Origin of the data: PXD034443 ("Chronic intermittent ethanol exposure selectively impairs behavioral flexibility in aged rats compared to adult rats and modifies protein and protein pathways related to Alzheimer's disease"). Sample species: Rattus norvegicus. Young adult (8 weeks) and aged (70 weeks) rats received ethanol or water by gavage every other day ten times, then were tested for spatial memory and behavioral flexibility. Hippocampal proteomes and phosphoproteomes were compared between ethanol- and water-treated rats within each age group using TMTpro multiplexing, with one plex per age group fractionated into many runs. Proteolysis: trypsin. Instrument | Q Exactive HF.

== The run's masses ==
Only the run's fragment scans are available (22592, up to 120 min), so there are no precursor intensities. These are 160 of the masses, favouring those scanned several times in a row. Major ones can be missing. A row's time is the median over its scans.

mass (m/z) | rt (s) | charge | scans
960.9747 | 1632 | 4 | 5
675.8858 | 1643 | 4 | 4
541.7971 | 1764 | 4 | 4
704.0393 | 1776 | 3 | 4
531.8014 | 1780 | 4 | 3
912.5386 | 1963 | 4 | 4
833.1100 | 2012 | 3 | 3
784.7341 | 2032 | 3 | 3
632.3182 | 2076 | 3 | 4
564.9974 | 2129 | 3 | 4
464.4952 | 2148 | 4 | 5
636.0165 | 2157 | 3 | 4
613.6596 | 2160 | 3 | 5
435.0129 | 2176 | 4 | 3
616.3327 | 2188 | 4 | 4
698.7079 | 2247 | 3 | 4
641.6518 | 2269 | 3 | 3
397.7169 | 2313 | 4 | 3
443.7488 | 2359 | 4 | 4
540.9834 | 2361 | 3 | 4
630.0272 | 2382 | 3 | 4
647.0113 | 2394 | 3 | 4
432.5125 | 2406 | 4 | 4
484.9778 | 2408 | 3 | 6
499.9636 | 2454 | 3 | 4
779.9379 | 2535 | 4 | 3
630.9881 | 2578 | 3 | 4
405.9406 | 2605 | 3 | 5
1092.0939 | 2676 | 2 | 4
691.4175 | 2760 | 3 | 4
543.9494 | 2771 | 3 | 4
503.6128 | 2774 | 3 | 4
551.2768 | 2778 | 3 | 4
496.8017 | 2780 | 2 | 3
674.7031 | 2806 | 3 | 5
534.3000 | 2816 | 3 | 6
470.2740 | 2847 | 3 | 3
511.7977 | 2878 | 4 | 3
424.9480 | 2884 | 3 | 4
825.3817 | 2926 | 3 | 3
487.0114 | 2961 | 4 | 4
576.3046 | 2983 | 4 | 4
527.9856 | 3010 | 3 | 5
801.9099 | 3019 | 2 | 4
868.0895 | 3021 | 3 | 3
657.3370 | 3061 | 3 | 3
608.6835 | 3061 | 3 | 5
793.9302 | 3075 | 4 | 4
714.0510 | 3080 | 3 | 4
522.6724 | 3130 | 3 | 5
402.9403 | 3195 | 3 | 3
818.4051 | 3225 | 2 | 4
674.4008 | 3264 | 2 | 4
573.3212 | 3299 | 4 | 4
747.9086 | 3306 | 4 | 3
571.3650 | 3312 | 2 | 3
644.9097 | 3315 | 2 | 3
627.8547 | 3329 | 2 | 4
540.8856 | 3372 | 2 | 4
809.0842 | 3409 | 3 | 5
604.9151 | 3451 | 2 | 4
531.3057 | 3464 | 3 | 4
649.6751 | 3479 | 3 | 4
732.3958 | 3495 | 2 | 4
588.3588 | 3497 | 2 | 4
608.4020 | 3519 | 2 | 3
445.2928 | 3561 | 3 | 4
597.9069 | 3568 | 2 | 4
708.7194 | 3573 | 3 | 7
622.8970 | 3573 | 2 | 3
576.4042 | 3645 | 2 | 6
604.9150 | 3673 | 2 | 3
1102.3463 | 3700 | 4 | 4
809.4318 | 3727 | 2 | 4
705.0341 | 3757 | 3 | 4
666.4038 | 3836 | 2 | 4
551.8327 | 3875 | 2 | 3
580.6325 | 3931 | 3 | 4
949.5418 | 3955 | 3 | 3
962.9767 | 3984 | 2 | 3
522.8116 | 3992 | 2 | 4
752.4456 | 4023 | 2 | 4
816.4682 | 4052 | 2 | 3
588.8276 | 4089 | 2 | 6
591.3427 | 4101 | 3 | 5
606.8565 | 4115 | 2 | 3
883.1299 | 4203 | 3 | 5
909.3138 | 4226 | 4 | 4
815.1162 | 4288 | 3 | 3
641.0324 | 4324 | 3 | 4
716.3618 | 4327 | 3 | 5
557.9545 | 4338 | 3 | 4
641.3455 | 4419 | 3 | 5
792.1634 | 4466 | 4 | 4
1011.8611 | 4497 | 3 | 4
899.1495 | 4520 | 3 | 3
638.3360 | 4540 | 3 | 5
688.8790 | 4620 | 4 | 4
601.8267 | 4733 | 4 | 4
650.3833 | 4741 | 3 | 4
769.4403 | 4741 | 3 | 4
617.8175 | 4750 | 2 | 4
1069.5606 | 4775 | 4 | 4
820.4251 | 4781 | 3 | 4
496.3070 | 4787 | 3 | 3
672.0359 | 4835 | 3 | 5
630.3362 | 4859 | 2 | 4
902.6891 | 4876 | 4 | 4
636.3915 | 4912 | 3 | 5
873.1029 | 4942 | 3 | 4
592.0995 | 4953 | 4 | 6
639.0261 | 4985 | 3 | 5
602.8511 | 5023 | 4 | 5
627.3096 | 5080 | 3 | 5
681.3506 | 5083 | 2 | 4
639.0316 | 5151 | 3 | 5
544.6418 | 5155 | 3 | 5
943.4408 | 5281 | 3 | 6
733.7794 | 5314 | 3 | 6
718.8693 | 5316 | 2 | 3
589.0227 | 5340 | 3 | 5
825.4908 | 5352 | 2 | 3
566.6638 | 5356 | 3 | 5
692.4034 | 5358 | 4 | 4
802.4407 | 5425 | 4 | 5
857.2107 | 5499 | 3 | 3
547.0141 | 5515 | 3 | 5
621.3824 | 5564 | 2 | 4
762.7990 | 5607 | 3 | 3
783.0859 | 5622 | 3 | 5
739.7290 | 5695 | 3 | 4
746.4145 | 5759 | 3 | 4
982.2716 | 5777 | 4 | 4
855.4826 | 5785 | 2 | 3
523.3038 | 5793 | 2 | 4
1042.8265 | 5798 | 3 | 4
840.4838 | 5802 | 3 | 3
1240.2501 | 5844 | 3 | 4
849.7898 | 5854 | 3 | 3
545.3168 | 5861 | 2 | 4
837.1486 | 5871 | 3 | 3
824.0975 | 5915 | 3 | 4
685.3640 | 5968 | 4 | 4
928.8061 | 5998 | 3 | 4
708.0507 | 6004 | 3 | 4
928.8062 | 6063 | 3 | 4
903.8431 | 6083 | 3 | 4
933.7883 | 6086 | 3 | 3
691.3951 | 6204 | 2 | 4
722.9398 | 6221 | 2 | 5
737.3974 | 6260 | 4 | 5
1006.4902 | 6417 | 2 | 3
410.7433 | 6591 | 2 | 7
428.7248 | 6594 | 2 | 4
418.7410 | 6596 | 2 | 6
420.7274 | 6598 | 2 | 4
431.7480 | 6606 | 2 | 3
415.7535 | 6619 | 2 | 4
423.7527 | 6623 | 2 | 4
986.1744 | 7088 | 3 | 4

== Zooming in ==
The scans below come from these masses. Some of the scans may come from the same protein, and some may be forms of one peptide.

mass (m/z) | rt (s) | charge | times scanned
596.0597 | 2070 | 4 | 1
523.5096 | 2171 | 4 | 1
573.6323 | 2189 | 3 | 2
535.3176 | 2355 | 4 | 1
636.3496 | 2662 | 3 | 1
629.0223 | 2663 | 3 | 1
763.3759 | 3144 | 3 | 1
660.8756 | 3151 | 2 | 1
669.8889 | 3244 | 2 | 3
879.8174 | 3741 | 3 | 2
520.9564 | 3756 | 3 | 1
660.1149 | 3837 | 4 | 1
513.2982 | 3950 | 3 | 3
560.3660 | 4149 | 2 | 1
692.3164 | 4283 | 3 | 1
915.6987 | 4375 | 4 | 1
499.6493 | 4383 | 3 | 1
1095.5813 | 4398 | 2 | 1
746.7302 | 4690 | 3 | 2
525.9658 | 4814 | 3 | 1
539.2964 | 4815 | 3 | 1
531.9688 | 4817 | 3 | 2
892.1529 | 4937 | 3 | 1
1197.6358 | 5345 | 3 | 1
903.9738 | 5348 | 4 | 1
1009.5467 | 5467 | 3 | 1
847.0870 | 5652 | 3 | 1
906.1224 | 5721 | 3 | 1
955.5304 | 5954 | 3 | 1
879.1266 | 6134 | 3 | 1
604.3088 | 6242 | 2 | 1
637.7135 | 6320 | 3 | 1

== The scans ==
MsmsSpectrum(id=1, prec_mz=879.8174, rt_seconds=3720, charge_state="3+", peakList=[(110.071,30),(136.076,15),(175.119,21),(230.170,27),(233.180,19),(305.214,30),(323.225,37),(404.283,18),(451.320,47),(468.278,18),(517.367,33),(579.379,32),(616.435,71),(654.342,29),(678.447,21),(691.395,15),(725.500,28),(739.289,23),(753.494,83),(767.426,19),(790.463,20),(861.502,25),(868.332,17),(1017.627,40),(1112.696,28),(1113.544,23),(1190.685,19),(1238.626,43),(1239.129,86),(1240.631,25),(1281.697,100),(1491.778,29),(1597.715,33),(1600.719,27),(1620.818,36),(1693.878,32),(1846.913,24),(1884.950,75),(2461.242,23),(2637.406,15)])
Assignment: [TMTpro]-VLVHPPQDGEDEPELVQK[TMTpro], confident
Assignments: [(110.07, "H immonium"), (305.21, "whole tag"), (404.28, "b1"), (451.32, "y1"), (517.37, "b2"), (579.38, "y2"), (616.44, "b3"), (678.45, "y3"), (725.50, "a4"), (753.49, "b4"), (1017.63, "y6"), (1190.69, "b8"), (1491.78, "b11"), (1620.82, "b12"), (1846.91, "b14"), (1884.95, "y14")]

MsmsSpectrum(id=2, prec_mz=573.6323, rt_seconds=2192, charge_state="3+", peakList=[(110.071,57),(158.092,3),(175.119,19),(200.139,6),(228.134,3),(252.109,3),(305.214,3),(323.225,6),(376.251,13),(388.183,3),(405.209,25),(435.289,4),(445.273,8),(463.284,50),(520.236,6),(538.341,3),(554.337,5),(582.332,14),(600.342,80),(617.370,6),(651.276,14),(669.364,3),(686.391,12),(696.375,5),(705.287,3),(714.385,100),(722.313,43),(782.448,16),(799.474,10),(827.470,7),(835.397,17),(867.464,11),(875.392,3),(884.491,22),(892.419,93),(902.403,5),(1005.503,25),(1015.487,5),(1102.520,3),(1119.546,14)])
Assignment: [TMTpro]-ASHNIGIAMDTER, confident
Assignments: [(110.07, "H immonium"), (158.09, "y1-NH3"), (175.12, "y1"), (200.14, "NI-CO internal"), (228.13, "NI internal"), (252.11, "y4-NH3 2+"), (305.21, "whole tag"), (376.25, "b1"), (388.18, "y3-NH3"), (405.21, "y3"), (435.29, "a2"), (445.27, "b2-H2O"), (463.28, "b2"), (520.24, "y4"), (582.33, "b3-H2O"), (600.34, "b3"), (651.28, "y5"), (686.39, "a4"), (696.38, "b4-H2O"), (705.29, "y6-NH3"), (714.39, "b4"), (722.31, "y6"), (799.47, "a5"), (827.47, "b5"), (835.40, "y7"), (867.46, "b6-NH3"), (875.39, "y8-NH3"), (884.49, "b6"), (892.42, "y8"), (1005.50, "y9"), (1102.52, "y10-NH3"), (1119.55, "y10")]

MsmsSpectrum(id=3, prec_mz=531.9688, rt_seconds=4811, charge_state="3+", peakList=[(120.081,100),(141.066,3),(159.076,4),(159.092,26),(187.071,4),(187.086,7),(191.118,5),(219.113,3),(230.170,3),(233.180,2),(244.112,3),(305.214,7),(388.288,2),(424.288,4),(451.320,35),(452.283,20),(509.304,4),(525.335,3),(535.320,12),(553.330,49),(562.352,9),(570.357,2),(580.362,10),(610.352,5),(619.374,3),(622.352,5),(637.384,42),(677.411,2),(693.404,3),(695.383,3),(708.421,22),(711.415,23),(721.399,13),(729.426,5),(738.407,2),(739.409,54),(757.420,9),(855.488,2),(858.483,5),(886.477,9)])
Assignment: [TMTpro]-FTWFAGEK[TMTpro], confident
Assignments: [(120.08, "F immonium"), (159.08, "GE-CO internal"), (159.09, "W immonium"), (187.07, "GE internal"), (191.12, "FA-CO internal"), (219.11, "FA internal"), (305.21, "whole tag"), (424.29, "a1"), (451.32, "y1"), (452.28, "b1"), (525.34, "a2"), (535.32, "b2-H2O"), (553.33, "b2"), (562.35, "y2-H2O"), (580.36, "y2"), (619.37, "y3-H2O"), (637.38, "y3"), (708.42, "y4"), (711.42, "a3"), (721.40, "b3-H2O"), (739.41, "b3"), (855.49, "y5"), (858.48, "a4"), (886.48, "b4")]

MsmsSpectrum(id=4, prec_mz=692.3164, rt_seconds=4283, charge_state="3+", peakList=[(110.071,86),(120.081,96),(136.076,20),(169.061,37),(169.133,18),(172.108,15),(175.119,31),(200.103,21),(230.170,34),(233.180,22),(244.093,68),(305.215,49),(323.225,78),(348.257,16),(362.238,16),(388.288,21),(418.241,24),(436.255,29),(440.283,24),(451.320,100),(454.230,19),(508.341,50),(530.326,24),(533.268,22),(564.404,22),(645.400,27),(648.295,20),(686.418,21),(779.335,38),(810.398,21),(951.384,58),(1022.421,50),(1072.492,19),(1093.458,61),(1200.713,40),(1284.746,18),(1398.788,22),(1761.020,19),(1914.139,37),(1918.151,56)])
Assignment: [Acetyl]-SGGVSPVEQVAAGDMDDTAAR, probable
Assignments: [(169.06, "b2-H2O"), (175.12, "y1"), (200.10, "AAG internal"), (244.09, "b3"), (418.24, "y4"), (454.23, "PVEQ internal"), (533.27, "y5"), (648.30, "y6"), (779.34, "y7"), (951.38, "y9"), (1022.42, "y10"), (1093.46, "y11")]

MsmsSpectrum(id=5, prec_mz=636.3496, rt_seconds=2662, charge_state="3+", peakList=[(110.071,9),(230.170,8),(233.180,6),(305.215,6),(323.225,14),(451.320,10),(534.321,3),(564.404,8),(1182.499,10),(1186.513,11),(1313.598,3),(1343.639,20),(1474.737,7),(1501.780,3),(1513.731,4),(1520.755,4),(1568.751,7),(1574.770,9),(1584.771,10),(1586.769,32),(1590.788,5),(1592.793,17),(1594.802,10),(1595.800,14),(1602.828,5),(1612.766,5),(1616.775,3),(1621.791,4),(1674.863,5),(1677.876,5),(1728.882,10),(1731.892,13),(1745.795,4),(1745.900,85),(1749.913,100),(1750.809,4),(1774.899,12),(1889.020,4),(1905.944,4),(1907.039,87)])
Assignment: [TMTpro]-TQIQSQESDLK[TMTpro] plus a sodium ion in place of a proton (+21.982 Da), site not determined, unlikely
Assignments: [(305.22, "whole tag"), (451.32, "y1"), (534.32, "b2"), (564.40, "y2"), (1343.64, "b9"), (1501.78, "y10"), (1907.04, "prec")]

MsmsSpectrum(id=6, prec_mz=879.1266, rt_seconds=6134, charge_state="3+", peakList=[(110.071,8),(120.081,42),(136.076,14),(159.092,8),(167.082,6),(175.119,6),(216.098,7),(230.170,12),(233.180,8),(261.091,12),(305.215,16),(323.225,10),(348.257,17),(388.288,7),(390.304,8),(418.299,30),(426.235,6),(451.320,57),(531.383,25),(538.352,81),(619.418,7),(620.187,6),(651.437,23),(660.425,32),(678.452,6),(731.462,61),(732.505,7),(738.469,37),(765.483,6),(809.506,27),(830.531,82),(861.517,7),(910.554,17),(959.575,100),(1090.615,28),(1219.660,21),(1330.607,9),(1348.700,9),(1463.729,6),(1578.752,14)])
Assignment: [TMTpro]-LLEAVEMEEDDFTASLSK[TMTpro], confident
Assignments: [(120.08, "F immonium"), (261.09, "EM internal"), (305.22, "whole tag"), (390.30, "a1"), (418.30, "b1"), (451.32, "y1"), (531.38, "b2"), (538.35, "y2"), (651.44, "y3"), (660.43, "b3"), (731.46, "b4"), (738.47, "y4"), (809.51, "y5"), (830.53, "b5"), (910.55, "y6"), (959.58, "b6"), (1090.62, "b7"), (1219.66, "b8"), (1348.70, "b9"), (1463.73, "b10"), (1578.75, "b11")]

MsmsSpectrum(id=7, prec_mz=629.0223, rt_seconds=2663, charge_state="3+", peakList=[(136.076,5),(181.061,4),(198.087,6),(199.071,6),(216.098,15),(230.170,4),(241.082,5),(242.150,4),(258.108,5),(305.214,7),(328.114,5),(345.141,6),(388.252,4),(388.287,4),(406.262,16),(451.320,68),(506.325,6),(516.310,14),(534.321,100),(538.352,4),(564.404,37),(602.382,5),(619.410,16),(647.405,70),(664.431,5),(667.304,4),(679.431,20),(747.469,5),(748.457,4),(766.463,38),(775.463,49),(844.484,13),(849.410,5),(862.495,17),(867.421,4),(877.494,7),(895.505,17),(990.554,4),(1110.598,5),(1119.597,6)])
Assignment: [TMTpro]-TQIQSQESDLK[TMTpro], confident
Assignments: [(198.09, "QS-H2O internal"), (216.10, "QS internal"), (242.15, "QI internal"), (258.11, "QE internal"), (305.21, "whole tag"), (345.14, "SQE internal"), (406.26, "b1"), (451.32, "y1"), (506.33, "a2"), (516.31, "b2-H2O"), (534.32, "b2"), (564.40, "y2"), (619.41, "a3"), (647.41, "b3"), (679.43, "y3"), (747.47, "a4"), (748.46, "y4-H2O"), (766.46, "y4"), (775.46, "b4"), (844.48, "b5-H2O"), (862.50, "b5"), (877.49, "y5-H2O"), (895.51, "y5"), (990.55, "b6"), (1110.60, "y7"), (1119.60, "b7")]

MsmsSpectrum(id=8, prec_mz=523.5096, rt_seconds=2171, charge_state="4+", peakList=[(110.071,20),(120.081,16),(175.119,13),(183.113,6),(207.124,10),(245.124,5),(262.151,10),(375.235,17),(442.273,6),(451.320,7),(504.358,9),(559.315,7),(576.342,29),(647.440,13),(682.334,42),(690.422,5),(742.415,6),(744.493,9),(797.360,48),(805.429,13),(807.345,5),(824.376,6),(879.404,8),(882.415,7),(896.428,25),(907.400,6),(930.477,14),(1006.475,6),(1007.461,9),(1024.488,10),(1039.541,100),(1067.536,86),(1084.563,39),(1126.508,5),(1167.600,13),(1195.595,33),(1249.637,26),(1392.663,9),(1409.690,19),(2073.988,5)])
Assignment: [TMTpro]-RDPC[Carbamidomethyl]PHQVDC[Carbamidomethyl]FLSR, confident
Assignments: [(110.07, "H immonium"), (120.08, "F immonium"), (175.12, "y1"), (245.12, "y2-NH3"), (262.15, "y2"), (375.24, "y3"), (559.32, "b2-NH3"), (576.34, "b2"), (682.33, "y5"), (797.36, "y6"), (807.35, "y13-NH3 2+"), (879.40, "y7-NH3"), (896.43, "y7"), (930.48, "b5"), (1006.48, "y8-H2O"), (1007.46, "y8-NH3"), (1024.49, "y8"), (1039.54, "a6"), (1067.54, "b6"), (1167.60, "a7"), (1195.60, "b7"), (1392.66, "b9-NH3"), (1409.69, "b9")]

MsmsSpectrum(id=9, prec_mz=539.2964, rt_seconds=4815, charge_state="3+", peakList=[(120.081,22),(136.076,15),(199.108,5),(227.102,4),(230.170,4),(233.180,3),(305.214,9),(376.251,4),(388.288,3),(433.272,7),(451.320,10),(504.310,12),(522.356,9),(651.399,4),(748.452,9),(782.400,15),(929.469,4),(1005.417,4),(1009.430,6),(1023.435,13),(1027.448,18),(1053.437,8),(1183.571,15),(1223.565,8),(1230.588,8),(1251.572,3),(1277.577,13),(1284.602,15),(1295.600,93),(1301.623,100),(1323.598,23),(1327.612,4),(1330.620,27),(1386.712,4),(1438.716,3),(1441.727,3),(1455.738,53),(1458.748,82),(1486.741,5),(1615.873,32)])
Assignment: unknown

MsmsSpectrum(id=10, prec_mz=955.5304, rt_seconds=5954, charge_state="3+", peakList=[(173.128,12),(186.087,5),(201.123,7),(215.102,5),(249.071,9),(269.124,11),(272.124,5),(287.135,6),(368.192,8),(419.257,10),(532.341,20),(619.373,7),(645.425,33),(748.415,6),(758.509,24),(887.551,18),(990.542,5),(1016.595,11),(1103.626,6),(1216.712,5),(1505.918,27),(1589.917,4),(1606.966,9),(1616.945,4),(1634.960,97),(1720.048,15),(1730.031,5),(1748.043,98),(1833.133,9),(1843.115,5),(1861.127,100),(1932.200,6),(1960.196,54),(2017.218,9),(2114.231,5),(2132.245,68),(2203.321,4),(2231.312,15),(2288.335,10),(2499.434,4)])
Assignment: [TMTpro]-NIILEEGK[TMTpro]EILVGDVGQTVDD, confident
Assignments: [(173.13, "TV-CO internal"), (186.09, "GQ internal"), (201.12, "TV internal"), (215.10, "DV internal"), (249.07, "y2"), (269.12, "GQT-H2O internal"), (272.12, "VGD internal"), (287.14, "GQT internal"), (419.26, "b1"), (532.34, "b2"), (619.37, "EGK[TMTpro] internal"), (645.43, "b3"), (748.42, "EEGK[TMTpro] internal"), (758.51, "b4"), (887.55, "b5"), (1016.60, "b6"), (1505.92, "b8"), (1606.97, "a9"), (1616.95, "b9-H2O"), (1634.96, "b9"), (1720.05, "a10"), (1730.03, "b10-H2O"), (1748.04, "b10"), (1833.13, "a11"), (1843.12, "b11-H2O"), (1861.13, "b11"), (1932.20, "a12"), (1960.20, "b12"), (2017.22, "b13"), (2114.23, "b14-H2O"), (2132.25, "b14"), (2203.32, "a15"), (2231.31, "b15"), (2288.34, "b16"), (2499.43, "b18-H2O")]

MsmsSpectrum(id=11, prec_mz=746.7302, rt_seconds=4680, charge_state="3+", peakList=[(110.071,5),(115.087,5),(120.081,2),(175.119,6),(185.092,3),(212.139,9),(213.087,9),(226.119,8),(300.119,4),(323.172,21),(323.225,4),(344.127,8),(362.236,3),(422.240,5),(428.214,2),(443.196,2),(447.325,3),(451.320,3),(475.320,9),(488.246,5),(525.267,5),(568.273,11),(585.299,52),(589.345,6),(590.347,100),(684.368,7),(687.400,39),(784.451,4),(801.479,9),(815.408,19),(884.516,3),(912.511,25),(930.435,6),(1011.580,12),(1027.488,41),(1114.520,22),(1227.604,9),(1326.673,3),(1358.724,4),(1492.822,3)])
Assignment: [TMTpro]-GIDPPQVLSPDMVPPSER, confident
Assignments: [(175.12, "y1"), (185.09, "SP internal"), (213.09, "DP internal"), (226.12, "PQ internal"), (300.12, "SPD internal"), (323.17, "PPQ internal"), (344.13, "PDM internal"), (362.24, "b1"), (422.24, "PPQV internal"), (443.20, "PDMV internal"), (447.33, "a2"), (475.32, "b2"), (488.25, "y4"), (568.27, "y5-NH3"), (585.30, "y5"), (590.35, "b3"), (684.37, "y6"), (687.40, "b4"), (784.45, "b5"), (815.41, "y7"), (884.52, "a6"), (912.51, "b6"), (930.44, "y8"), (1011.58, "b7"), (1027.49, "y9"), (1114.52, "y10"), (1227.60, "y11"), (1326.67, "y12")]

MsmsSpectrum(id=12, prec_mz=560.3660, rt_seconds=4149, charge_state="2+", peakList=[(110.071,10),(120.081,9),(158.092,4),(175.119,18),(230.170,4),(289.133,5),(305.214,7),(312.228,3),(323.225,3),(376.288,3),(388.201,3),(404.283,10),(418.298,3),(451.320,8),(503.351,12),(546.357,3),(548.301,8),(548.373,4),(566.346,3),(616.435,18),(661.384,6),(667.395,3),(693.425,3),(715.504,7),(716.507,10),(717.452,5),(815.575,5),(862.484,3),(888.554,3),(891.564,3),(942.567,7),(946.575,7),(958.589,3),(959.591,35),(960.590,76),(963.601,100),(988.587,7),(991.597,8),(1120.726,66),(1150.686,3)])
Assignment: [TMTpro]-VVIVVMR, probable; alternatively [TMTpro]-VVLVVMR, unlikely
Assignments under the best match: [(158.09, "y1-NH3"), (175.12, "y1"), (289.13, "y2-NH3"), (305.21, "whole tag"), (376.29, "a1"), (388.20, "y3-NH3"), (404.28, "b1"), (503.35, "b2"), (616.44, "b3"), (715.50, "b4")]

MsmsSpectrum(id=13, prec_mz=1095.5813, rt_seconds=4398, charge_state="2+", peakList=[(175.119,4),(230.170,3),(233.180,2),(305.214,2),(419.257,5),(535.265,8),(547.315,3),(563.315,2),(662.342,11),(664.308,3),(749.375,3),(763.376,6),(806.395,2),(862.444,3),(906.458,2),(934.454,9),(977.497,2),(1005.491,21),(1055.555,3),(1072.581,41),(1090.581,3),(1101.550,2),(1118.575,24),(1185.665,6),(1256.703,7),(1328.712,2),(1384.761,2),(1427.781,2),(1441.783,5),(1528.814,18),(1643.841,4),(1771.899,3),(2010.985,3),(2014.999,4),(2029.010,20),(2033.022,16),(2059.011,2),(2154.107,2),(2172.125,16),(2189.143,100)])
Assignment: [TMTpro]-NQDSGQAIPLVVESC[Carbamidomethyl]IR, confident
Assignments: [(175.12, "y1"), (305.21, "whole tag"), (419.26, "b1"), (535.27, "y4"), (547.32, "b2"), (662.34, "b3"), (664.31, "y5"), (749.38, "b4"), (763.38, "y6"), (806.40, "b5"), (862.44, "y7"), (906.46, "a6"), (934.45, "b6"), (977.50, "a7"), (1005.49, "b7"), (1055.56, "y9-NH3"), (1072.58, "y9"), (1090.58, "a8"), (1101.55, "b8-NH3"), (1118.58, "b8"), (1185.67, "y10"), (1256.70, "y11"), (1328.71, "b10"), (1384.76, "y12"), (1427.78, "b11"), (1441.78, "y13"), (1528.81, "y14"), (1643.84, "y15"), (1771.90, "y16")]

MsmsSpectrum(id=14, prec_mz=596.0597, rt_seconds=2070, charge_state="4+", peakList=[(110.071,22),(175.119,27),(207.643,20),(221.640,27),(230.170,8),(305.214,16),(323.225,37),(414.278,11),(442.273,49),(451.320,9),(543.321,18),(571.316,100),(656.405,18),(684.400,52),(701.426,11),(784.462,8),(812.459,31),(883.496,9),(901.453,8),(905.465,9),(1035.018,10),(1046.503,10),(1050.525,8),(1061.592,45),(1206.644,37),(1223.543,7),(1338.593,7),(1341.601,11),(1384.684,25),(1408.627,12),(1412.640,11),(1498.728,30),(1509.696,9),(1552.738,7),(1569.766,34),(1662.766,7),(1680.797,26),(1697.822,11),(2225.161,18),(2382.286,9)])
Assignment: [TMTpro]-HELQANC[Carbamidomethyl]YE[Dehydrated]EVK[TMTpro]DR, unlikely; alternatively [TMTpro]-HELQANC[Carbamidomethyl]YEE[Dehydrated]VK[TMTpro]DR, unlikely; alternatively [TMTpro]-HELQANC[Carbamidomethyl]YEEVK[TMTpro]D[Dehydrated]R, unlikely
Assignments under the best match: [(110.07, "H immonium"), (175.12, "y1"), (221.64, "b1 2+"), (305.21, "whole tag"), (414.28, "a1"), (442.27, "b1"), (543.32, "a2"), (571.32, "b2"), (656.41, "a3"), (684.40, "b3"), (784.46, "a4"), (812.46, "b4"), (883.50, "b5"), (1061.59, "y6"), (1206.64, "y7-H2O"), (1384.68, "y8"), (1498.73, "y9"), (1552.74, "y10-NH3"), (1569.77, "y10"), (1680.80, "y11-NH3"), (1697.82, "y11")]

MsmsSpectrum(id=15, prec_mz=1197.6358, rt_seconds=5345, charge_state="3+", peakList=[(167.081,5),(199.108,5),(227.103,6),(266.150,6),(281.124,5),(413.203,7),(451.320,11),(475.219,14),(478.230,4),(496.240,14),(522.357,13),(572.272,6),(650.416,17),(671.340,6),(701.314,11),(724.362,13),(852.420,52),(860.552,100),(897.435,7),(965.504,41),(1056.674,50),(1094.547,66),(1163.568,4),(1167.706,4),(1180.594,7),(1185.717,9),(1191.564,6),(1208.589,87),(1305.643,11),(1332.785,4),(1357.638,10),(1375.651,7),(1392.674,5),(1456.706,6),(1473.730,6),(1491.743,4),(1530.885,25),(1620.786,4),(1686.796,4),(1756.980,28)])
Assignment: [TMTpro]-STC[Carbamidomethyl]AQLENPSVETLPEPTFEPVPIQAK[TMTpro], confident
Assignments: [(199.11, "PT internal"), (227.10, "PE internal"), (413.20, "PSVE internal"), (451.32, "y1"), (475.22, "EPTF internal"), (522.36, "y2"), (572.27, "PEPTF internal"), (650.42, "y3"), (671.34, "PTFEPV internal"), (701.31, "PEPTFE internal"), (724.36, "b4"), (852.42, "b5"), (860.55, "y5"), (965.50, "b6"), (1056.67, "y7"), (1094.55, "b7"), (1167.71, "y8-H2O"), (1180.59, "a8"), (1185.72, "y8"), (1191.56, "b8-NH3"), (1208.59, "b8"), (1305.64, "b9"), (1332.79, "y9"), (1375.65, "b10-NH3"), (1392.67, "b10"), (1473.73, "b11-H2O"), (1491.74, "b11"), (1530.89, "y11"), (1620.79, "b12"), (1756.98, "y13")]

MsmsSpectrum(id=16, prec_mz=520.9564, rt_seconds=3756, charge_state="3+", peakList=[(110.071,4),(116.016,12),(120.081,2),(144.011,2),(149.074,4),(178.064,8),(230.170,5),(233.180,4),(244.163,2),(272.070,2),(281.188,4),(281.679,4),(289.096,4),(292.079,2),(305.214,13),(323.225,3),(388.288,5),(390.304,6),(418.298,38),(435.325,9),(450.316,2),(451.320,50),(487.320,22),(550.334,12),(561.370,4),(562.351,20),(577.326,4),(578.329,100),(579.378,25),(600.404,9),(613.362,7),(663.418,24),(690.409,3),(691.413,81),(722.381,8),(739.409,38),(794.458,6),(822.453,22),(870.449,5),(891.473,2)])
Assignment: [TMTpro]-LC[Carbamidomethyl]LMC[Carbamidomethyl]QK[TMTpro], confident
Assignments: [(281.68, "y2-NH3 2+"), (289.10, "C[Carbamidomethyl]Q internal"), (292.08, "MC[Carbamidomethyl] internal"), (305.21, "whole tag"), (390.30, "a1"), (418.30, "b1"), (451.32, "y1"), (550.33, "a2"), (561.37, "y2-H2O"), (562.35, "y2-NH3"), (578.33, "b2"), (579.38, "y2"), (663.42, "a3"), (691.41, "b3"), (722.38, "y3-NH3"), (739.41, "y3"), (794.46, "a4"), (822.45, "b4"), (870.45, "y4")]

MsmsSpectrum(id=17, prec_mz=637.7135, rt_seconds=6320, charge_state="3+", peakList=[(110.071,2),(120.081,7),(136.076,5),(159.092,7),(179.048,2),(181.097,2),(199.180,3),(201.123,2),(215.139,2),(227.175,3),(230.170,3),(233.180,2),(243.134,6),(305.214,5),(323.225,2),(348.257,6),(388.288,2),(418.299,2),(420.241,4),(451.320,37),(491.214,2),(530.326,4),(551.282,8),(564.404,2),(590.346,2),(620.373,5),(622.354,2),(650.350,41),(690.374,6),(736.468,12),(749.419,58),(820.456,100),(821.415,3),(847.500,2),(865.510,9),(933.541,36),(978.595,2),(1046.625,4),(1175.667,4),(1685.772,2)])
Assignment: [TMTpro]-DMVVALLEVWK[TMTpro], confident
Assignments: [(159.09, "W immonium"), (199.18, "LL-CO internal"), (215.14, "LE-CO internal"), (227.18, "LL internal"), (243.13, "LE internal"), (305.21, "whole tag"), (420.24, "b1"), (451.32, "y1"), (551.28, "b2"), (620.37, "y2-NH3"), (622.35, "a3"), (650.35, "b3"), (736.47, "y3"), (749.42, "b4"), (820.46, "b5"), (847.50, "y4-H2O"), (865.51, "y4"), (933.54, "b6"), (978.60, "y5"), (1046.63, "b7"), (1175.67, "b8")]

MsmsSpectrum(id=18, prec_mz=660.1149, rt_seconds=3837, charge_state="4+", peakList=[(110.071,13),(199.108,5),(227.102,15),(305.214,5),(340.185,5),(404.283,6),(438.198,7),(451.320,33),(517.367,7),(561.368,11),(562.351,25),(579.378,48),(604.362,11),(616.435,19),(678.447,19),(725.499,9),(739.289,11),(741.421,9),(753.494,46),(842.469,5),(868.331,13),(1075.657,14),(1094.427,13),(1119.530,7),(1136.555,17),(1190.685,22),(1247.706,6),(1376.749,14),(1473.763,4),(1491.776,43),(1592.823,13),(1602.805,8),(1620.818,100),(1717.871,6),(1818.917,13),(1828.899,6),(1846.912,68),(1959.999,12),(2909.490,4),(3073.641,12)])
The same neutral mass as scan 1, at another charge, but 2 min later. The peaks in common include that scan's b4, b8, b11, b12, b14, y1, y2 and y3.
Assignment: [TMTpro]-VLVHPPQDGEDEPELVQK[TMTpro], confident
Assignments: [(110.07, "H immonium"), (199.11, "EP-CO internal"), (227.10, "EP internal"), (305.21, "whole tag"), (340.19, "PEL internal"), (404.28, "b1"), (438.20, "PPQD internal"), (451.32, "y1"), (517.37, "b2"), (561.37, "y2-H2O"), (562.35, "y2-NH3"), (579.38, "y2"), (616.44, "b3"), (678.45, "y3"), (725.50, "a4"), (753.49, "b4"), (1075.66, "b7"), (1190.69, "b8"), (1247.71, "b9"), (1376.75, "b10"), (1473.76, "b11-H2O"), (1491.78, "b11"), (1592.82, "a12"), (1602.81, "b12-H2O"), (1620.82, "b12"), (1717.87, "b13"), (1818.92, "a14"), (1828.90, "b14-H2O"), (1846.91, "b14"), (1960.00, "b15")]

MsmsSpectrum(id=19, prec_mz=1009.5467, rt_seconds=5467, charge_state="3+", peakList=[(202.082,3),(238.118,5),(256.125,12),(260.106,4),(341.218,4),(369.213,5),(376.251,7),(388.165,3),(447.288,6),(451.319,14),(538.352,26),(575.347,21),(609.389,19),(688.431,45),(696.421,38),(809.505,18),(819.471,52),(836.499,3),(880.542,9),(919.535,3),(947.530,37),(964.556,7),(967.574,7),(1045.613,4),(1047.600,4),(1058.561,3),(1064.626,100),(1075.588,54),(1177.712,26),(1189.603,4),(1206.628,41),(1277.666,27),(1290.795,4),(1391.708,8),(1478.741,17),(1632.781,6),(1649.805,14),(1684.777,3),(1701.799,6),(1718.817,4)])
Assignment: [TMTpro]-AAQLMQQMANSNGSILPSALSASK[TMTpro], confident
Assignments: [(202.08, "NS internal"), (260.11, "MQ internal"), (369.21, "LPSA internal"), (376.25, "b1"), (388.17, "MQQ internal"), (447.29, "b2"), (451.32, "y1"), (538.35, "y2"), (575.35, "b3"), (609.39, "y3"), (688.43, "b4"), (696.42, "y4"), (809.51, "y5"), (819.47, "b5"), (880.54, "y6"), (919.54, "a6"), (947.53, "b6"), (967.57, "y7"), (1047.60, "y8-NH3"), (1058.56, "b7-NH3"), (1064.63, "y8"), (1075.59, "b7"), (1177.71, "y9"), (1189.60, "b8-NH3"), (1206.63, "b8"), (1277.67, "b9"), (1290.80, "y10"), (1391.71, "b10"), (1478.74, "b11"), (1632.78, "b13-NH3"), (1649.81, "b13"), (1718.82, "b14-H2O")]

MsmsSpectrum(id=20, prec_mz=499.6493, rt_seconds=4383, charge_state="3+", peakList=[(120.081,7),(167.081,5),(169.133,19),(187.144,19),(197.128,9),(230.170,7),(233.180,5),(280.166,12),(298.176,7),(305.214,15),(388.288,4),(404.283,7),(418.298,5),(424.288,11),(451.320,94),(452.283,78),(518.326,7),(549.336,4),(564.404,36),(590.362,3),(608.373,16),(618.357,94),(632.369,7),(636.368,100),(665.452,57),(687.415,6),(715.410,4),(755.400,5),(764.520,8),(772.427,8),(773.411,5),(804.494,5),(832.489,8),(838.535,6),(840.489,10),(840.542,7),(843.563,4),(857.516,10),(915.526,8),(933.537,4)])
Assignment: [TMTpro]-FPSPVTIK[TMTpro], confident
Assignments: [(120.08, "F immonium"), (169.13, "PV-CO internal"), (197.13, "PV internal"), (280.17, "PVT-H2O internal"), (298.18, "PVT internal"), (305.21, "whole tag"), (424.29, "a1"), (451.32, "y1"), (452.28, "b1"), (549.34, "b2"), (564.40, "y2"), (608.37, "a3"), (618.36, "b3-H2O"), (636.37, "b3"), (665.45, "y3"), (715.41, "b4-H2O"), (764.52, "y4"), (804.49, "a5"), (832.49, "b5"), (843.56, "y5-H2O"), (915.53, "b6-H2O"), (933.54, "b6")]

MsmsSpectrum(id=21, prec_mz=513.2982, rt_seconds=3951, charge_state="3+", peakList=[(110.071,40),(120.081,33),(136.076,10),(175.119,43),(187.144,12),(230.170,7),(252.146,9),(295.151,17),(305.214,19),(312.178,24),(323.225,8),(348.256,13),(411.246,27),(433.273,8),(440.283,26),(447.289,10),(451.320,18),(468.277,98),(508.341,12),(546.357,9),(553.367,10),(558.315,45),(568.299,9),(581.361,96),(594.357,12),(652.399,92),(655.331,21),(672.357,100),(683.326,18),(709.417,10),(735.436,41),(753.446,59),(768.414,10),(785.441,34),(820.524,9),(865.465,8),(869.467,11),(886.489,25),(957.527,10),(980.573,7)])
Assignment: [TMTpro]-YLATLNFVHR, confident
Assignments: [(110.07, "H immonium"), (120.08, "F immonium"), (136.08, "Y immonium"), (175.12, "y1"), (295.15, "y2-NH3"), (305.21, "whole tag"), (312.18, "y2"), (411.25, "y3"), (440.28, "a1"), (468.28, "b1"), (553.37, "a2"), (558.32, "y4"), (581.36, "b2"), (652.40, "b3"), (655.33, "y5-NH3"), (672.36, "y5"), (735.44, "b4-H2O"), (753.45, "b4"), (768.41, "y6-NH3"), (785.44, "y6"), (869.47, "y7-NH3"), (886.49, "y7"), (957.53, "y8"), (980.57, "b6")]

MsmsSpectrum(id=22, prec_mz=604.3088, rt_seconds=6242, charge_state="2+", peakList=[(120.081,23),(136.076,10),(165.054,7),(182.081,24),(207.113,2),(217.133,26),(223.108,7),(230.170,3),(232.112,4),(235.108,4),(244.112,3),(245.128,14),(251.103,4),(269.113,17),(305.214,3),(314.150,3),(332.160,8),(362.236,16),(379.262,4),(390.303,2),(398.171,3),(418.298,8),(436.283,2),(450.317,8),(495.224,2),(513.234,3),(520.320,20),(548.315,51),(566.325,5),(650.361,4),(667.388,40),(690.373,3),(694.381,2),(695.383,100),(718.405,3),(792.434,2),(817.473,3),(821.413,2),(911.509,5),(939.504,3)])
Assignment: [TMTpro]-GWFPFSY, confident
Assignments: [(120.08, "F immonium"), (136.08, "Y immonium"), (182.08, "y1"), (207.11, "FS-CO internal"), (217.13, "FP-CO internal"), (235.11, "FS internal"), (245.13, "FP internal"), (251.10, "y2-H2O"), (269.11, "y2"), (305.21, "whole tag"), (314.15, "PFS-H2O internal"), (332.16, "PFS internal"), (362.24, "b1"), (398.17, "y3-H2O"), (495.22, "y4-H2O"), (513.23, "y4"), (520.32, "a2"), (548.32, "b2"), (667.39, "a3"), (695.38, "b3"), (792.43, "b4"), (911.51, "a5"), (939.50, "b5")]

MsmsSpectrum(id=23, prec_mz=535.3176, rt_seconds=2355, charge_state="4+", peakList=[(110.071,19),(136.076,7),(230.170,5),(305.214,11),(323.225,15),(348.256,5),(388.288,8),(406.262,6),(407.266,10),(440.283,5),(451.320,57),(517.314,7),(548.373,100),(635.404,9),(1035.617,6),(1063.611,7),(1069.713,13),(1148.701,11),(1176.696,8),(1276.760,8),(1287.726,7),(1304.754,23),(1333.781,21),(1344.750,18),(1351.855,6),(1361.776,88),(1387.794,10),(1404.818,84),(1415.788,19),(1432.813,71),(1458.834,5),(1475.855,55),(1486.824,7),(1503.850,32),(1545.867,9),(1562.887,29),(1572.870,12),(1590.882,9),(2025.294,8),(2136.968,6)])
Assignment: [TMTpro]-RRPWYIQGAASPK[TMTpro], confident
Assignments: [(136.08, "Y immonium"), (305.21, "whole tag"), (451.32, "y1"), (548.37, "y2"), (635.40, "y3"), (1035.62, "a5"), (1063.61, "b5"), (1148.70, "a6"), (1176.70, "b6"), (1276.76, "a7"), (1287.73, "b7-NH3"), (1304.75, "b7"), (1333.78, "a8"), (1344.75, "b8-NH3"), (1361.78, "b8"), (1404.82, "a9"), (1415.79, "b9-NH3"), (1432.81, "b9"), (1475.86, "a10"), (1486.82, "b10-NH3"), (1503.85, "b10"), (1562.89, "a11"), (1572.87, "b11-H2O"), (1590.88, "b11")]

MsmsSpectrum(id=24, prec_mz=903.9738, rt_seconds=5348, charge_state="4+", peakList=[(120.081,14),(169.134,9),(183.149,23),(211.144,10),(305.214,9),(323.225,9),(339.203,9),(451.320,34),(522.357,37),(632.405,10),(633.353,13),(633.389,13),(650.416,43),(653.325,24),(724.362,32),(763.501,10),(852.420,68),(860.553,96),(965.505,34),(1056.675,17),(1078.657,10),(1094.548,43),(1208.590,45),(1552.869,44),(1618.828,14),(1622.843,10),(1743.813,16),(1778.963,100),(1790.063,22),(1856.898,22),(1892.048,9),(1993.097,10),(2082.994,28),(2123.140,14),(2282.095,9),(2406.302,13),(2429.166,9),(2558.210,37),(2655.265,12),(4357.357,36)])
Compared with scan 15, the neutral mass is about 21.98 Da heavier. The peaks in common include that scan's b6, b7, b8, y1, y2, y3, y5 and y7. Shifted by that mass: that scan's y11 to 1552.87, y13 to 1778.96.
Assignment: [TMTpro]-STC[Carbamidomethyl]AQLENPSVETLPEPTFEPVPIQAK[TMTpro] + a sodium ion in place of a proton (+21.982 Da) (site open), probable
Assignments: [(120.08, "F immonium"), (183.15, "LP-CO internal"), (211.14, "LP internal"), (305.21, "whole tag"), (339.20, "PIQ internal"), (451.32, "y1"), (522.36, "y2"), (632.41, "y3-H2O"), (633.39, "y3-NH3"), (650.42, "y3"), (653.33, "b3"), (724.36, "b4"), (763.50, "y4"), (852.42, "b5"), (860.55, "y5"), (965.51, "b6"), (1056.68, "y7"), (1094.55, "b7"), (1208.59, "b8"), (1552.87, "y11"), (1778.96, "y13"), (1892.05, "y14"), (1993.10, "y15")]

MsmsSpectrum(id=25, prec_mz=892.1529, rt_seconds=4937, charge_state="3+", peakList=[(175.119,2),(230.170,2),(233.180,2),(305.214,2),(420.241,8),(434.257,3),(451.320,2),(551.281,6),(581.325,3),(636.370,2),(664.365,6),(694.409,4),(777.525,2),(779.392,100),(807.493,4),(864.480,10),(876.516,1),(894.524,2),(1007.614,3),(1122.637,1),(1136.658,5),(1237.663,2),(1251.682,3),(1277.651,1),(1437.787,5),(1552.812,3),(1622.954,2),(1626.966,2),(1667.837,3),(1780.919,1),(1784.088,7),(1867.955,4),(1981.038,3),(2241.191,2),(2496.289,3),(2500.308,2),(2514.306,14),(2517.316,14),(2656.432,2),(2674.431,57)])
Assignment: [TMTpro]-EFLLSLDDSVDETEAVK[TMTpro]R, confident
Assignments: [(175.12, "y1"), (305.21, "whole tag"), (434.26, "b1"), (581.33, "b2"), (694.41, "b3"), (777.53, "y4"), (807.49, "b4"), (876.52, "b5-H2O"), (894.52, "b5"), (1007.61, "b6"), (1122.64, "b7"), (1136.66, "y7"), (1237.66, "b8"), (1251.68, "y8"), (1437.79, "y10"), (1552.81, "y11"), (1667.84, "b12"), (1780.92, "y13"), (1867.96, "y14"), (1981.04, "y15"), (2241.19, "y17"), (2500.31, "b17"), (2674.43, "prec")]

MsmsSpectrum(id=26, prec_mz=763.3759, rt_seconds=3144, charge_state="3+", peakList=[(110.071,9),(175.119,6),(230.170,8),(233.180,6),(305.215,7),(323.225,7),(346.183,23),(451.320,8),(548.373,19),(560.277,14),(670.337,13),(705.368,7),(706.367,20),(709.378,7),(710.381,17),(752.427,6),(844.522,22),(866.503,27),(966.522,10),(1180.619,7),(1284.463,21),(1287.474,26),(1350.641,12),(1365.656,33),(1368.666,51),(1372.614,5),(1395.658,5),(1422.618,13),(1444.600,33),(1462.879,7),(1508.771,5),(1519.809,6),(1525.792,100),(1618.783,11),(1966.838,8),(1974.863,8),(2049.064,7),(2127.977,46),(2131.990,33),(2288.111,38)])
Assignment: [TMTpro]-SYDYQSVC[Carbamidomethyl]DPGAAPK[TMTpro] plus a sodium ion in place of a proton (+21.982 Da), site not determined, possible
Assignments: [(305.22, "whole tag"), (451.32, "y1"), (548.37, "y2"), (670.34, "b3"), (844.52, "y6"), (1444.60, "b9"), (1618.78, "y12"), (2288.11, "prec")]

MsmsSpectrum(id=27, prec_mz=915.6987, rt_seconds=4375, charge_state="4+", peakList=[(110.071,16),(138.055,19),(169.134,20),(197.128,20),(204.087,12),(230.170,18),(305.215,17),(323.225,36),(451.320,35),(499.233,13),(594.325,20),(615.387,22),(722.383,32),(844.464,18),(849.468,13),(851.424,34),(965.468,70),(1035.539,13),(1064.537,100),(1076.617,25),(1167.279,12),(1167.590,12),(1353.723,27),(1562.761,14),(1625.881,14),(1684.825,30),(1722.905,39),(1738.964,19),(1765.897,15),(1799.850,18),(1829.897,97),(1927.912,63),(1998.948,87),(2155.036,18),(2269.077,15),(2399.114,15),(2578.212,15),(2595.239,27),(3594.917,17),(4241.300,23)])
Assignment: [TMTpro]-MSAQENVPVMNGVAGADSEDYNPWADRK[TMTpro], confident
Assignments: [(169.13, "VP-CO internal"), (197.13, "VP internal"), (305.22, "whole tag"), (451.32, "y1"), (499.23, "PVMNG internal"), (594.33, "b3"), (722.38, "b4"), (851.42, "b5"), (965.47, "b6"), (1064.54, "b7"), (1076.62, "y6"), (1353.72, "y8"), (1562.76, "b12"), (1684.83, "y11"), (1799.85, "y12"), (1927.91, "y14"), (1998.95, "y15"), (2155.04, "y17"), (2269.08, "y18"), (2578.21, "y21-H2O")]

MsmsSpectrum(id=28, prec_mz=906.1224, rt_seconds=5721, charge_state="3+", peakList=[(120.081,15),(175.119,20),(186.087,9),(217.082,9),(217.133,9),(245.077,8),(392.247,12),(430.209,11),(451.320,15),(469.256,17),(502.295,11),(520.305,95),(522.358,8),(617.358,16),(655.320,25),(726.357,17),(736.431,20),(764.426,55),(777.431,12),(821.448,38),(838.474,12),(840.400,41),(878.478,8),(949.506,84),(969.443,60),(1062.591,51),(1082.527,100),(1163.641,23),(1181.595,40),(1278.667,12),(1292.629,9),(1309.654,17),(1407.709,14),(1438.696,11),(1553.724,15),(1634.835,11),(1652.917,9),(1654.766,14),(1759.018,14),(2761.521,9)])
Assignment: [TMTpro]-SQPFGQLTDEQVIENAGEFFR, confident
Assignments: [(120.08, "F immonium"), (175.12, "y1"), (186.09, "GQ internal"), (217.08, "TD internal"), (245.08, "DE internal"), (392.25, "b1"), (430.21, "QPFG internal"), (469.26, "y3"), (502.30, "b2-H2O"), (520.31, "b2"), (617.36, "b3"), (655.32, "y5"), (726.36, "y6"), (736.43, "a4"), (764.43, "b4"), (821.45, "b5"), (840.40, "y7"), (949.51, "b6"), (969.44, "y8"), (1062.59, "b7"), (1082.53, "y9"), (1163.64, "b8"), (1181.60, "y10"), (1278.67, "b9"), (1292.63, "y11-NH3"), (1309.65, "y11"), (1407.71, "b10"), (1438.70, "y12"), (1553.72, "y13"), (1634.84, "b12"), (1654.77, "y14")]

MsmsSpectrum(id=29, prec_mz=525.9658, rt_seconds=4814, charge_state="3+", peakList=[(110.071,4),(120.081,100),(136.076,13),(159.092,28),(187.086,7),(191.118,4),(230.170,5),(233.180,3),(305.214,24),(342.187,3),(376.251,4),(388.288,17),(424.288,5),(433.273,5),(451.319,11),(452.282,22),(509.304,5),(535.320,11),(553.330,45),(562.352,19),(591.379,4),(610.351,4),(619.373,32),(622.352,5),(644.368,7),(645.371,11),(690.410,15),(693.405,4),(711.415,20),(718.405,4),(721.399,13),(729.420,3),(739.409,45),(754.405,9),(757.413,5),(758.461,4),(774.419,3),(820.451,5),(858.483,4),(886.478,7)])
Against scan 3, the neutral mass is about 18.01 Da lighter. Shared peaks include that scan's b1, b2, b3, b4 and y1. Shifted by that mass: that scan's y2 to 562.35, y3 to 619.37, y4 to 690.41.
Assignment: [TMTpro]-FTWFAGE[Dehydrated]K[TMTpro], probable
Assignments: [(120.08, "F immonium"), (159.09, "W immonium"), (305.21, "whole tag"), (424.29, "a1"), (451.32, "y1"), (452.28, "b1"), (535.32, "b2-H2O"), (553.33, "b2"), (562.35, "y2"), (619.37, "y3"), (690.41, "y4"), (711.42, "a3"), (721.40, "b3-H2O"), (739.41, "b3"), (820.45, "y5-NH3"), (858.48, "a4"), (886.48, "b4")]

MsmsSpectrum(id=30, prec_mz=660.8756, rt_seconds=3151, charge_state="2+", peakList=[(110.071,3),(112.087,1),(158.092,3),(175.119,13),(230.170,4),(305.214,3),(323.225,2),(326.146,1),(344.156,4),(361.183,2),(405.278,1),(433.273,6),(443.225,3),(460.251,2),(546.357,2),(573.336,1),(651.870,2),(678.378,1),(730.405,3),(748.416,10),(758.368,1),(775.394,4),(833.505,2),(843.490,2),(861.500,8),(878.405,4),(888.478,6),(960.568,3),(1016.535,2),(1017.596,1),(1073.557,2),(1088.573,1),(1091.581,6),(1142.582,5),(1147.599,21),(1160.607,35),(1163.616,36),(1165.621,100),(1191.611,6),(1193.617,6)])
Assignment: [TMTpro]-QLDSIVGER, confident
Assignments: [(112.09, "R-NH3 immonium"), (158.09, "y1-NH3"), (175.12, "y1"), (305.21, "whole tag"), (344.16, "y3-NH3"), (361.18, "y3"), (405.28, "a1"), (433.27, "b1"), (443.23, "y4-NH3"), (460.25, "y4"), (546.36, "b2"), (573.34, "y5"), (651.87, "prec-H2O 2+"), (730.41, "b4-H2O"), (748.42, "b4"), (758.37, "y7-NH3"), (775.39, "y7"), (833.51, "a5"), (843.49, "b5-H2O"), (861.50, "b5"), (888.48, "y8"), (960.57, "b6"), (1017.60, "b7")]

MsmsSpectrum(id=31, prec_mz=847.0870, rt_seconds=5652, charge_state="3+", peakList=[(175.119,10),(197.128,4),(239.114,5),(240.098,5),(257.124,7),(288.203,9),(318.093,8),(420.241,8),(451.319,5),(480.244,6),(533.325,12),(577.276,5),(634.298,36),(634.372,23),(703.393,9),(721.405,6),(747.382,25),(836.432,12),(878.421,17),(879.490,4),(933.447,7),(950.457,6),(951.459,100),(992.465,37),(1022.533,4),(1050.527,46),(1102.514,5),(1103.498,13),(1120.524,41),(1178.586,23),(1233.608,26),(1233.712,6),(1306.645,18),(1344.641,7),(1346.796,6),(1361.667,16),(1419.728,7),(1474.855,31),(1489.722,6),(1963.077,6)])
Assignment: [TMTpro]-DLTSDDVQQLQNMLGC[Carbamidomethyl]ELR, confident
Assignments: [(175.12, "y1"), (257.12, "QQ internal"), (288.20, "y2"), (318.09, "SDD internal"), (420.24, "b1"), (533.33, "b2"), (577.28, "y4"), (634.30, "y5"), (634.37, "b3"), (703.39, "b4-H2O"), (721.41, "b4"), (747.38, "y6"), (836.43, "b5"), (878.42, "y7"), (933.45, "b6-H2O"), (951.46, "b6"), (992.47, "y8"), (1022.53, "a7"), (1050.53, "b7"), (1102.51, "y9-H2O"), (1103.50, "y9-NH3"), (1120.52, "y9"), (1178.59, "b8"), (1233.61, "y10"), (1306.65, "b9"), (1344.64, "y11-NH3"), (1361.67, "y11"), (1419.73, "b10"), (1489.72, "y12")]

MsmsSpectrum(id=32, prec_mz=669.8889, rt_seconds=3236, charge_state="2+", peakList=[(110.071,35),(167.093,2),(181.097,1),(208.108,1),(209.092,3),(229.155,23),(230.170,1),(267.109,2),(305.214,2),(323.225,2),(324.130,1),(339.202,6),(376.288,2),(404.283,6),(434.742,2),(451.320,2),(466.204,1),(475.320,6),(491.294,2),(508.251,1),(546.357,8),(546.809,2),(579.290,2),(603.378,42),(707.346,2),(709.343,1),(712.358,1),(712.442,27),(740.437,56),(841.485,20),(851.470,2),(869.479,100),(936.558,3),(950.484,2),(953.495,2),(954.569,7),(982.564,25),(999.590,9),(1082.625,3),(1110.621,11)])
Assignment: [TMTpro]-VAAGHELQPL, confident
Assignments: [(110.07, "H immonium"), (229.16, "y2"), (267.11, "HE internal"), (305.21, "whole tag"), (324.13, "GHE internal"), (339.20, "y3-H2O"), (376.29, "a1"), (404.28, "b1"), (475.32, "b2"), (508.25, "HELQ internal"), (546.36, "b3"), (546.81, "b8-H2O 2+"), (603.38, "b4"), (712.44, "a5"), (740.44, "b5"), (841.49, "a6"), (851.47, "b6-H2O"), (869.48, "b6"), (954.57, "a7"), (982.56, "b7"), (1082.63, "a8"), (1110.62, "b8")]

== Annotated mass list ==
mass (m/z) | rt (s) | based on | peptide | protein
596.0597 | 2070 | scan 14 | [TMTpro]-HELQANC[Carbamidomethyl]YE[Dehydrated]EVK[TMTpro]DR (site uncertain) | Cfl1
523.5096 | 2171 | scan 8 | [TMTpro]-RDPC[Carbamidomethyl]PHQVDC[Carbamidomethyl]FLSR | Gja1
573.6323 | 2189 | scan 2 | [TMTpro]-ASHNIGIAMDTER | Dbt
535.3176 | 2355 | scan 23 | [TMTpro]-RRPWYIQGAASPK[TMTpro] | Cacna2d1
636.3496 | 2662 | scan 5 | [TMTpro]-TQIQSQESDLK[TMTpro], carrying a sodium ion in place of a proton (+21.982 Da) at an undetermined site (only a guess) | Eps15l1, if the peptide is right
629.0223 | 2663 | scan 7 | [TMTpro]-TQIQSQESDLK[TMTpro] | Eps15l1
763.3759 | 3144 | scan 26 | [TMTpro]-SYDYQSVC[Carbamidomethyl]DPGAAPK[TMTpro] and a sodium ion in place of a proton (+21.982 Da), position not fixed by the fragments (only a guess) | Cacna2d1, if the peptide is right
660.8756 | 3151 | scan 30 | [TMTpro]-QLDSIVGER | KRT6A of Homo sapiens (or a close relative), a contaminant
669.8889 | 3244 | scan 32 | [TMTpro]-VAAGHELQPL | Gja1
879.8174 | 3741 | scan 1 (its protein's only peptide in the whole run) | [TMTpro]-VLVHPPQDGEDEPELVQK[TMTpro] | Clpp (rests on one peptide)
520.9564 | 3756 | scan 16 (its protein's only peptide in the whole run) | [TMTpro]-LC[Carbamidomethyl]LMC[Carbamidomethyl]QK[TMTpro] | Rnf214 (rests on one peptide)
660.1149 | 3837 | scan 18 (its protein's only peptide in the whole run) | [TMTpro]-VLVHPPQDGEDEPELVQK[TMTpro] | Clpp (rests on one peptide)
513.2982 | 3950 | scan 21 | [TMTpro]-YLATLNFVHR | Ddr1
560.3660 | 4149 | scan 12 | [TMTpro]-VVIVVMR | Srgap3
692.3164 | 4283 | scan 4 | [Acetyl]-SGGVSPVEQVAAGDMDDTAAR | Dpp9
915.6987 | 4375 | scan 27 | [TMTpro]-MSAQENVPVMNGVAGADSEDYNPWADRK[TMTpro] | Baiap2
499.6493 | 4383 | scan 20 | [TMTpro]-FPSPVTIK[TMTpro] | Cacna2d1
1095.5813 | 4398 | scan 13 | [TMTpro]-NQDSGQAIPLVVESC[Carbamidomethyl]IR | Srgap3
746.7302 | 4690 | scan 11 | [TMTpro]-GIDPPQVLSPDMVPPSER | Eps15l1
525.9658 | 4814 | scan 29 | [TMTpro]-FTWFAGE[Dehydrated]K[TMTpro] | Gstm5
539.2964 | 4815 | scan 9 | unassigned | -
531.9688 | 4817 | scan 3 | [TMTpro]-FTWFAGEK[TMTpro] | Gstm5
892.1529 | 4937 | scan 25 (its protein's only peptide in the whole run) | [TMTpro]-EFLLSLDDSVDETEAVK[TMTpro]R | Srrt (rests on one peptide)
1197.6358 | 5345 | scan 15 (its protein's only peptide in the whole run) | [TMTpro]-STC[Carbamidomethyl]AQLENPSVETLPEPTFEPVPIQAK[TMTpro] | Agt (rests on one peptide)
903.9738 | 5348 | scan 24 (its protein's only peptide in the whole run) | [TMTpro]-STC[Carbamidomethyl]AQLENPSVETLPEPTFEPVPIQAK[TMTpro] + a sodium ion in place of a proton (+21.982 Da) (site open) | Agt (rests on one peptide)
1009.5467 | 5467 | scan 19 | [TMTpro]-AAQLMQQMANSNGSILPSALSASK[TMTpro] | Baiap2
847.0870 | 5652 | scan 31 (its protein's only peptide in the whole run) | [TMTpro]-DLTSDDVQQLQNMLGC[Carbamidomethyl]ELR | Pde2a (rests on one peptide)
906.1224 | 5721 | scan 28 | [TMTpro]-SQPFGQLTDEQVIENAGEFFR | Ddr1
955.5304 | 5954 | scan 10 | [TMTpro]-NIILEEGK[TMTpro]EILVGDVGQTVDD | Cfl1
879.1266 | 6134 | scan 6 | [TMTpro]-LLEAVEMEEDDFTASLSK[TMTpro] | Cacna2d1
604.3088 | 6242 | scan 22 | [TMTpro]-GWFPFSY | Baiap2
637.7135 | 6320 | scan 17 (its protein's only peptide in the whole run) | [TMTpro]-DMVVALLEVWK[TMTpro] | Usp32 (rests on one peptide)

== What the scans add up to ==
- Scans 6, 20 and 23: 3 peptides of Voltage-dependent calcium channel subunit alpha-2/delta-1 (Cacna2d1, P54290). These scans cover residues 27-34, 239-251 and 942-959 of its 1091 residues. Scan 26 may belong here too.
- Scans 7 and 11: 2 peptides of Epidermal growth factor receptor substrate 15-like 1 (Eps15l1, A0A8I6A726). These scans cover residues 347-364 and 482-492 of its 925 residues. Scan 5 may belong here too.
- Scans 8 and 32: 2 peptides of Gap junction alpha-1 protein (Gja1, P08050). These scans cover residues 189-202 and 347-356 of its 382 residues.
- Scans 10 and 14: 2 peptides of Cofilin-1 (Cfl1, P45592). These scans cover residues 46-66 and 133-146 of its 166 residues.
- Scans 12 and 13: 2 peptides of SLIT-ROBO Rho GTPase activating protein 3 (Srgap3, A0A8I6GHT9). These scans cover residues 517-533 and 631-637 of its 1104 residues.
- Scans 19, 22 and 27: 3 peptides of BAR/IMD domain-containing adapter protein 2 (Baiap2, Q6GMN2). These scans cover residues 240-263, 291-318 and 426-432 of its 535 residues.
- Scans 21 and 28: 2 peptides of Epithelial discoidin domain-containing receptor 1 (Ddr1, Q63474). These scans cover residues 753-762 and 839-859 of its 910 residues.